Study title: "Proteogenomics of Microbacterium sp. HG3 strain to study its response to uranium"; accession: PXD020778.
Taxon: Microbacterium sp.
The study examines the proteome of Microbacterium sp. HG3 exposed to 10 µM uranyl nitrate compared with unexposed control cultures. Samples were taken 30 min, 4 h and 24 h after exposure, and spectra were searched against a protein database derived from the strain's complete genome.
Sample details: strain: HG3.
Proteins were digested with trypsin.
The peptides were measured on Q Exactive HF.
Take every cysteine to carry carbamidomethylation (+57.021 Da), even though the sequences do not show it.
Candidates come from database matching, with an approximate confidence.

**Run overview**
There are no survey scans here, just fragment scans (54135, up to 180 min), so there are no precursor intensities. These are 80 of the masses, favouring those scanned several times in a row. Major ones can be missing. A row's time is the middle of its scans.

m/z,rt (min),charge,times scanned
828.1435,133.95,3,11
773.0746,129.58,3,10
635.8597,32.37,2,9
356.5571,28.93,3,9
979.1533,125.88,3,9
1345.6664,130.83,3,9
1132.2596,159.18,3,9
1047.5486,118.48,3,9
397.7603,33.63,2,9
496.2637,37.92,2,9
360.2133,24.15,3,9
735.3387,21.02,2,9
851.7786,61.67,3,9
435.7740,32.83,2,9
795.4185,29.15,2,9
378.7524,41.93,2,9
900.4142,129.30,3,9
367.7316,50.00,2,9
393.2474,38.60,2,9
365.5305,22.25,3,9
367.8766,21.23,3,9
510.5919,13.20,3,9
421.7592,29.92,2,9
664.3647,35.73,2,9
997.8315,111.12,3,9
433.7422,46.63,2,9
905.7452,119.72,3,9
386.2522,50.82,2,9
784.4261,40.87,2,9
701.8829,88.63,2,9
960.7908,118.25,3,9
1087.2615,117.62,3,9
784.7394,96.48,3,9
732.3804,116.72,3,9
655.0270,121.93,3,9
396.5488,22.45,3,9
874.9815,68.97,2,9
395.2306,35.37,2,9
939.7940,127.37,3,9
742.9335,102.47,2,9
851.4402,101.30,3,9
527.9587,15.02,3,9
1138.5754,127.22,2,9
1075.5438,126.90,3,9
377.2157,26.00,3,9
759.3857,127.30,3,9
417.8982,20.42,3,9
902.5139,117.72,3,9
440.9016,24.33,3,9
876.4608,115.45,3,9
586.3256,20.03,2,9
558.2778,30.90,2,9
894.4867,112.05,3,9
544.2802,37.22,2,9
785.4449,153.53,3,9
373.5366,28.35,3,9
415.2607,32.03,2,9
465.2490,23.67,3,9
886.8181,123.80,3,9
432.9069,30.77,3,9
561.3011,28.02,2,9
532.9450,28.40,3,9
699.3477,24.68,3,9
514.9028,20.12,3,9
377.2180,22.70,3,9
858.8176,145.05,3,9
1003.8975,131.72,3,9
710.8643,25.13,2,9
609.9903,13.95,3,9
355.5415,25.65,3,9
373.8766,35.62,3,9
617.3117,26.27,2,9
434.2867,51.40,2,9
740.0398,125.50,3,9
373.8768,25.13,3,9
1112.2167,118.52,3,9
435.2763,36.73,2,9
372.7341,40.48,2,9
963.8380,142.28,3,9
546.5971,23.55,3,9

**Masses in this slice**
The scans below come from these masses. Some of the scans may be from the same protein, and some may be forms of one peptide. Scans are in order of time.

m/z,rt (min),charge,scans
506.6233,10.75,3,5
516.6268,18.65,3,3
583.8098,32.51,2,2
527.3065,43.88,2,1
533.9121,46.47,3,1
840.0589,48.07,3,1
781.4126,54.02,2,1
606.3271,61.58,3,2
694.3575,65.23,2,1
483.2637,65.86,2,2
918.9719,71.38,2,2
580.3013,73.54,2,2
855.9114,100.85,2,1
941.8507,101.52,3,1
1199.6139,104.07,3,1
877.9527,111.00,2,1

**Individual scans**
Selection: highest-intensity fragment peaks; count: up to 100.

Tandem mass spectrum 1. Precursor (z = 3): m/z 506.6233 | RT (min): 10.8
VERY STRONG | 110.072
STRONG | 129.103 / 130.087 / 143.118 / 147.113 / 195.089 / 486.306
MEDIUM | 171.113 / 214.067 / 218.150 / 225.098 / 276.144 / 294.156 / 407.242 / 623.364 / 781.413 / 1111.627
Best candidate: HGVIPNREGQVLAK (probable, 90%)
From: ferredoxin--NADP(+) reductase (PWF71_13845, A0AAJ5SKX8, Microbacterium maritypicum)
Identified fragments: 110.07 imm H | 129.10 y1-H2O | 130.09 y1-NH3 | 147.11 y1 | 195.09 b2 | 218.15 y2 | 276.14 b3-H2O | 294.16 b3 | 407.24 b4 | 1111.63 y10

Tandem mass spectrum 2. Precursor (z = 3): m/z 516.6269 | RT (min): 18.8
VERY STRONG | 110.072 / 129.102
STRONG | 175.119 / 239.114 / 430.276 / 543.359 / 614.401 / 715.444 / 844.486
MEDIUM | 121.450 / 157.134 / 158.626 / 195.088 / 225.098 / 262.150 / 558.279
Best candidate: HTHSIKETALAAIR (confident, 99%)
Identified fragments: 110.07 imm H | 175.12 y1 | 225.10 HS internal | 239.11 b2 | 430.28 y4 | 543.36 y5 | 558.28 b5-H2O | 614.40 y6 | 715.44 y7 | 844.49 y8

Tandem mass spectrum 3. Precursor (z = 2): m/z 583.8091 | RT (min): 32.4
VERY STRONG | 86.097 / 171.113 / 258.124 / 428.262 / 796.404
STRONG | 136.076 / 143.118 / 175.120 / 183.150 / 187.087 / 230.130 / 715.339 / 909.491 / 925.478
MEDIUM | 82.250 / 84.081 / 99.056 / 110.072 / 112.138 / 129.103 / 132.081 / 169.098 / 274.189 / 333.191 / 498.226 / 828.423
Best candidate: AVAPLGDDPGVR (probable, 90%)
Identified fragments: 86.10 imm L/I | 143.12 a2 | 169.10 AP internal | 171.11 b2 | 175.12 y1 | 274.19 y2 | 428.26 y4 | 715.34 y7 | 828.42 y8 | 925.48 y9

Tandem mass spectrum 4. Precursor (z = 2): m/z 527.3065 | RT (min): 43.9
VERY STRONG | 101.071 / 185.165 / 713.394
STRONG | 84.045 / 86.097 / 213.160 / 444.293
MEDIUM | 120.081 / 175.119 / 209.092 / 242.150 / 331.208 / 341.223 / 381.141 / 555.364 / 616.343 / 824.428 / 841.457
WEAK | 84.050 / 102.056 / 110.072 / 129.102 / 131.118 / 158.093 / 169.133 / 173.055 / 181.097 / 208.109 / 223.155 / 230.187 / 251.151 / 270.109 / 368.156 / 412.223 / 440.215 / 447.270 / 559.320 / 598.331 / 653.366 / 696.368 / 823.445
Best candidate: VLQPGDLGVR (confident, 99%)
Identified fragments: 84.05 imm Q-NH3 | 86.10 imm L/I | 101.07 imm Q | 158.09 y1-NH3 | 173.06 GD internal | 175.12 y1 | 185.17 a2 | 213.16 b2 | 242.15 LQ internal | 270.11 PGD internal | 331.21 y3 | 341.22 b3 | 412.22 y8-H2O 2+ | 440.22 PGDLG internal | 444.29 y4 | 559.32 y5 | 598.33 y6-H2O | 616.34 y6 | 696.37 y7-NH3 | 713.39 y7 | 823.45 y8-H2O | 824.43 y8-NH3 | 841.46 y8

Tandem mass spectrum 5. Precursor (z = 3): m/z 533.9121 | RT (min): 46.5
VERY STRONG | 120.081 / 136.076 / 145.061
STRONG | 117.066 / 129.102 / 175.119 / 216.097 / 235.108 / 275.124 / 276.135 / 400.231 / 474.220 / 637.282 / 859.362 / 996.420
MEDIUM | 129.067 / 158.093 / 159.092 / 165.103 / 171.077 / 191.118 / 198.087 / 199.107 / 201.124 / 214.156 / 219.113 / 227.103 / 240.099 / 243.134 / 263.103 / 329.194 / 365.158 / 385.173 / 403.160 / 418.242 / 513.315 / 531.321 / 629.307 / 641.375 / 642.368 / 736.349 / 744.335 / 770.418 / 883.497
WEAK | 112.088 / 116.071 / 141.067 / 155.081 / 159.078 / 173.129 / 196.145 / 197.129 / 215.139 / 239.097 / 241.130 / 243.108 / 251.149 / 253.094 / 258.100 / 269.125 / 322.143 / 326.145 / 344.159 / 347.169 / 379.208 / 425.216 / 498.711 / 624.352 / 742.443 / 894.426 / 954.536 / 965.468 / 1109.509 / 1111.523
Best candidate: SGAFQIHDDGFYSR (confident, 98%)
From: Alanine racemase (NMQ05_05570, A0ACD4B9L0, Microbacterium maritypicum)
Identified fragments: 112.09 imm R-NH3 | 117.07 a2 | 120.08 imm F | 129.07 GA internal | 136.08 imm Y | 145.06 b2 | 158.09 y1-NH3 | 175.12 y1 | 191.12 AF-CO internal | 198.09 b3-H2O | 216.10 b3 | 219.11 AF internal | 251.15 IH internal | 253.09 HD internal | 276.14 FQ internal | 379.21 QIH internal | 425.22 y3 | 498.71 y8 2+ | 629.31 y5 | 744.34 y6 | 859.36 y7 | 996.42 y8 | 1109.51 y9

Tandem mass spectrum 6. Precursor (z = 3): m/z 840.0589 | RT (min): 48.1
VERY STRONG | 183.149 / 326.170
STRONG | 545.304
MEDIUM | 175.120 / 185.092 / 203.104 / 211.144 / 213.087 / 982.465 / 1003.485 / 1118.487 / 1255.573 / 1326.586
Best candidate: ETPIDPGTHMIAHDDLDDATTPR (probable, 90%)
Identified fragments: 175.12 y1 | 203.10 a2 | 213.09 b2-H2O | 326.17 PID internal | 545.30 y5 | 1003.49 y9 | 1118.49 y10 | 1255.57 y11 | 1326.59 y12

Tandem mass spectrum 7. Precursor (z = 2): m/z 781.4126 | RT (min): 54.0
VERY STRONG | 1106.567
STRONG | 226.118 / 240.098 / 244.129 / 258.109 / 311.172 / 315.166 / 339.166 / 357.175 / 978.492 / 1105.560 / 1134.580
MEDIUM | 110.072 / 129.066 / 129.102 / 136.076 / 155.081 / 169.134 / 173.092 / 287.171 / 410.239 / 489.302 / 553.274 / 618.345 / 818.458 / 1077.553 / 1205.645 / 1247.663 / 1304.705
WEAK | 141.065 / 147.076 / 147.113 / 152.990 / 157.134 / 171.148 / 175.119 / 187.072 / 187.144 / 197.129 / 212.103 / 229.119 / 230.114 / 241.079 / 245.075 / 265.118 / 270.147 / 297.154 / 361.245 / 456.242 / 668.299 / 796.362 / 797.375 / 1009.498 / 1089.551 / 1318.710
Best candidate: ATAAIGVCTVEGATLK (probable, 90%)
Identified fragments: 129.10 y1-H2O | 147.11 y1 | 155.08 b2-H2O | 173.09 b2 | 212.10 GAT-H2O internal | 226.12 b3-H2O | 230.11 GAT internal | 244.13 b3 | 287.17 a4 | 297.15 b4-H2O | 315.17 b4 | 361.25 y3 | 410.24 b5-H2O | 489.30 y5 | 618.35 y6 | 818.46 y8 | 978.49 y9 | 1077.55 y10 | 1134.58 y11 | 1247.66 y12 | 1318.71 y13
Another precursor seems to contribute: EQVVPVIQDTYNR, charge 2, m/z 780.91; its peaks: 175.12 y1 | 258.11 b2 | 357.18 b3 | 456.24 b4 | 553.27 y4 | 668.30 y5 | 796.36 y6 | 1105.56 y9

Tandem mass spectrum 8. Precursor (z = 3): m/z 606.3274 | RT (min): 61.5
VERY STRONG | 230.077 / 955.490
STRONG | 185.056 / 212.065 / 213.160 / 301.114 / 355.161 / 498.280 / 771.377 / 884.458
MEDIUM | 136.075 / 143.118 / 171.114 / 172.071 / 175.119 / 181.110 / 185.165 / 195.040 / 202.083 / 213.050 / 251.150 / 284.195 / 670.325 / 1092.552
Best candidate: DNAVLVLHALTGDSHVR (likely, 80%) / DNAVIVLHALTGDSHVR (unlikely, 15%)
Leucine and isoleucine cannot be told apart here.
From: Homoserine O-acetyltransferase (metXA, A0AAD3X5Y3, Microbacterium maritypicum)
Identified fragments under the best match: 143.12 AV-CO internal | 171.11 AV internal | 175.12 y1 | 185.17 VL-CO internal | 202.08 a2 | 212.07 b2-H2O | 213.05 b2-NH3 | 213.16 VL internal | 230.08 b2 | 251.15 LH internal | 284.20 AVL internal | 301.11 b3 | 498.28 y4 | 670.33 y6 | 771.38 y7 | 884.46 y8 | 955.49 y9 | 1092.55 y10

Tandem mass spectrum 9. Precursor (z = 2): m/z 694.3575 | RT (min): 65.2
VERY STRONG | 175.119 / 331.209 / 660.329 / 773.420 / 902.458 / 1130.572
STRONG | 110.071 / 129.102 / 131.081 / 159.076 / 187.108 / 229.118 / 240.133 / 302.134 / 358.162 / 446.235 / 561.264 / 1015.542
Best candidate: ASVDLEIVDDGVR (confident, 99%)
Identified fragments: 131.08 a2 | 159.08 b2 | 175.12 y1 | 187.11 SV internal | 229.12 DL internal | 240.13 b3-H2O | 302.13 SVD internal | 331.21 y3 | 358.16 DLE internal | 446.24 y4 | 561.26 y5 | 660.33 y6 | 773.42 y7 | 902.46 y8 | 1015.54 y9 | 1130.57 y10

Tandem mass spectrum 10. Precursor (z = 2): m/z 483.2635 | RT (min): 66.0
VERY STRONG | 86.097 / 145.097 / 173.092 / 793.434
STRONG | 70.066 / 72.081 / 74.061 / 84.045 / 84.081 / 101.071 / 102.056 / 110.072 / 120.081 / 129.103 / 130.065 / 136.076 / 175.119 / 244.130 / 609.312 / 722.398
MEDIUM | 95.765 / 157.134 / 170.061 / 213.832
Best candidate: TAALTWFR (confident, 99%)
From: anthranilate synthase (phzE1, A0A4Y4B3Y4, Microbacterium maritypicum)
Identified fragments: 74.06 a1 | 86.10 imm L/I | 120.08 imm F | 145.10 a2 | 173.09 b2 | 175.12 y1 | 244.13 b3 | 609.31 y4 | 722.40 y5 | 793.43 y6

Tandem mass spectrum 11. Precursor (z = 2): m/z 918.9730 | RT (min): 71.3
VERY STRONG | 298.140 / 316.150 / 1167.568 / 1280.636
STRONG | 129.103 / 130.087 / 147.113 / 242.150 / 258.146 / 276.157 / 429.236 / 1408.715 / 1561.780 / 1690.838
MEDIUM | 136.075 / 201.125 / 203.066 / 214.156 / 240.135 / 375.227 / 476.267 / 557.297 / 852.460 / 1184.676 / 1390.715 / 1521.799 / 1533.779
Best candidate: DSLLQLAEDRGYTVEK (confident, 99%)
From: Branched-chain amino acid aminotransferase (NMQ05_10025, A0ACD4B1Y8, Microbacterium maritypicum)
Identified fragments: 129.10 y1-H2O | 130.09 y1-NH3 | 136.08 imm Y | 147.11 y1 | 201.13 SL internal | 203.07 b2 | 214.16 LQ-CO internal | 242.15 LQ internal | 258.15 y2-H2O | 276.16 y2 | 298.14 b3-H2O | 316.15 b3 | 375.23 y3 | 429.24 b4 | 476.27 y4 | 557.30 b5 | 852.46 y7 | 1167.57 y10 | 1280.64 y11 | 1390.72 y12-H2O | 1408.72 y12 | 1521.80 y13 | 1561.78 b14 | 1690.84 b15

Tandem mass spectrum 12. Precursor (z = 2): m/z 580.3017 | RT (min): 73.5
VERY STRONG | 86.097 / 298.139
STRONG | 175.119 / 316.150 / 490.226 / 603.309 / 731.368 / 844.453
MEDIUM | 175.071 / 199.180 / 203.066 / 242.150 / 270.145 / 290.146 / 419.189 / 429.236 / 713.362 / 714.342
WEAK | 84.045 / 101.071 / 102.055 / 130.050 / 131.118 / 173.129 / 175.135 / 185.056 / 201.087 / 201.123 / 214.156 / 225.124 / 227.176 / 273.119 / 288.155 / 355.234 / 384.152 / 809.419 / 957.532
Compared with scan 11, the neutral mass is about 677.34 Da lighter. The peaks in common include that scan's b2, b3 and b4. Shifted by that mass: scan 11's y7 to 175.12 (y1 here), y10 to 490.23 (y4 here), y12 to 731.37 (y6 here), y13 to 844.45 (y7 here).
Best candidate: DSLLQLAEDR (confident, 99%)
From: Branched-chain amino acid aminotransferase (NMQ05_10025, A0ACD4B1Y8, Microbacterium maritypicum)
Identified fragments: 84.05 imm E-H2O | 86.10 imm L/I | 101.07 imm Q | 102.06 imm E | 173.13 SL-CO internal | 175.07 a2 | 175.12 y1 | 185.06 b2-H2O | 199.18 LL-CO internal | 201.09 AE internal | 201.12 SL internal | 203.07 b2 | 214.16 LQ-CO internal | 227.18 LL internal | 242.15 LQ internal | 273.12 y2-NH3 | 288.16 a3 | 290.15 y2 | 298.14 b3-H2O | 316.15 b3 | 355.23 LLQ internal | 419.19 y3 | 429.24 b4 | 490.23 y4 | 603.31 y5 | 713.36 y6-H2O | 714.34 y6-NH3 | 731.37 y6 | 844.45 y7 | 957.53 y8

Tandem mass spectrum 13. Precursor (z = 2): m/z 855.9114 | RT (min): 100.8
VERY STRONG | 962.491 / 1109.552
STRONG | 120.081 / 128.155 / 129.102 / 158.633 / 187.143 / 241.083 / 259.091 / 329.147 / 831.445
Best candidate: ETEELFMVVDEELK (possible, 60%)
From: anthranilate synthase (phzE1, A0A4Y4B3Y4, Microbacterium maritypicum), if the peptide is right
Identified fragments: 120.08 imm F | 129.10 y1-H2O | 241.08 EE-H2O internal | 259.09 EE internal | 831.45 y7 | 962.49 y8 | 1109.55 y9

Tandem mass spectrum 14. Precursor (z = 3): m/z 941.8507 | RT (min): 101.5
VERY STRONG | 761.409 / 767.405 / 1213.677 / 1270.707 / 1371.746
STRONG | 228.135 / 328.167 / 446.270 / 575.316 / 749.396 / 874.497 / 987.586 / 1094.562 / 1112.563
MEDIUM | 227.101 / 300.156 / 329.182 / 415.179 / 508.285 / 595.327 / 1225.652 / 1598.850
Best candidate: SLVHASTAPFTINLTGPELLSVESIAR (confident, 99%)
Identified fragments: 227.10 PE internal | 228.14 IN internal | 329.18 y6-NH3 2+ | 446.27 y4 | 508.29 b5 | 575.32 y5 | 595.33 b6 | 749.40 b8-H2O | 761.41 y7 | 767.41 b8 | 874.50 y8 | 987.59 y9 | 1094.56 b11-H2O | 1112.56 b11 | 1213.68 y11 | 1225.65 b12 | 1270.71 y12 | 1371.75 y13 | 1598.85 y15

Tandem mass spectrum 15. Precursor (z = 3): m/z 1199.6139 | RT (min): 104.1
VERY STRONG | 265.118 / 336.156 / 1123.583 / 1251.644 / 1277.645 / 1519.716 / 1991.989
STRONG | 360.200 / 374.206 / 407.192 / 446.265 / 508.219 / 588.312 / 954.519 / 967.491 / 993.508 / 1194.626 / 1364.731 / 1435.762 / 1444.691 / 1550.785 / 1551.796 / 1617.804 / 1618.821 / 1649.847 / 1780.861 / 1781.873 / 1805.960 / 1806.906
Best candidate: GTYGFKPELPAASGTEALGVVDALGAGVEHLEVGQR selected as M+1 (probable, 90%)
Identified fragments: 265.12 TY internal | 360.20 y3 | 508.22 b5-H2O | 588.31 y5 | 967.49 y8 | 993.51 b9 | 1123.58 y10 | 1194.63 y11 | 1251.64 y12 | 1364.73 y13 | 1435.76 y14 | 1550.79 y15 | 1551.80 y15 M+1 | 1618.82 b33 2+ | 1649.85 y16 | 1805.96 y18

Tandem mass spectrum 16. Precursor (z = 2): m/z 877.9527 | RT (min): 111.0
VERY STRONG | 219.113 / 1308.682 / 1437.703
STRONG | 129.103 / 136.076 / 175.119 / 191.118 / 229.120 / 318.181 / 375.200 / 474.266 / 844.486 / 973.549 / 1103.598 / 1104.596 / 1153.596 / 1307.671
Best candidate: FAVEGFMQSLAVVAER selected as M+1 (confident, 99%)
From: SDR family NAD(P)-dependent oxidoreductase (NMQ05_15490, A0ACD4B519, Microbacterium maritypicum)
Identified fragments: 175.12 y1 | 191.12 a2 | 219.11 b2 | 229.12 VE internal | 318.18 b3 | 375.20 y3 | 474.27 y4 | 844.49 y8 | 1103.60 y10 | 1104.60 y10 M+1 | 1307.67 y12 | 1308.68 y12 M+1

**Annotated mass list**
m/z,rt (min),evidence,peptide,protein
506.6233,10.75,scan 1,HGVIPNREGQVLAK,ferredoxin--NADP(+) reductase (A0AAJ5SKX8)
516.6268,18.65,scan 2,HTHSIKETALAAIR,-
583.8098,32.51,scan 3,AVAPLGDDPGVR,-
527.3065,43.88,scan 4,VLQPGDLGVR,-
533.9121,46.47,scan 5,SGAFQIHDDGFYSR,Alanine racemase (A0ACD4B9L0)
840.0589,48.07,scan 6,ETPIDPGTHMIAHDDLDDATTPR,-
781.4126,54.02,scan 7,ATAAIGVCTVEGATLK,-
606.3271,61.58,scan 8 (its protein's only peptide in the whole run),DNAVLVLHALTGDSHVR (I or L uncertain),metXA (rests on one peptide)
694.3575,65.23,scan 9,ASVDLEIVDDGVR,-
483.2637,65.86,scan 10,TAALTWFR,phzE1
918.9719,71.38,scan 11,DSLLQLAEDRGYTVEK,Branched-chain amino acid aminotransferase (A0ACD4B1Y8)
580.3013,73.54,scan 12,DSLLQLAEDR,Branched-chain amino acid aminotransferase (A0ACD4B1Y8)
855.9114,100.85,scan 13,ETEELFMVVDEELK (uncertain),"phzE1, if the peptide is right"
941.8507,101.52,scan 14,SLVHASTAPFTINLTGPELLSVESIAR,-
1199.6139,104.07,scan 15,GTYGFKPELPAASGTEALGVVDALGAGVEHLEVGQR selected as M+1,-
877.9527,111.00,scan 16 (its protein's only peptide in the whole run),FAVEGFMQSLAVVAER selected as M+1,SDR family NAD(P)-dependent oxidoreductase (A0ACD4B519) (rests on one peptide)

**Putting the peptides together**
- Scans 11 and 12: 2 peptides of Branched-chain amino acid aminotransferase (NMQ05_10025, A0ACD4B1Y8, Microbacterium maritypicum). These scans cover residues 274-289 of its 366 residues.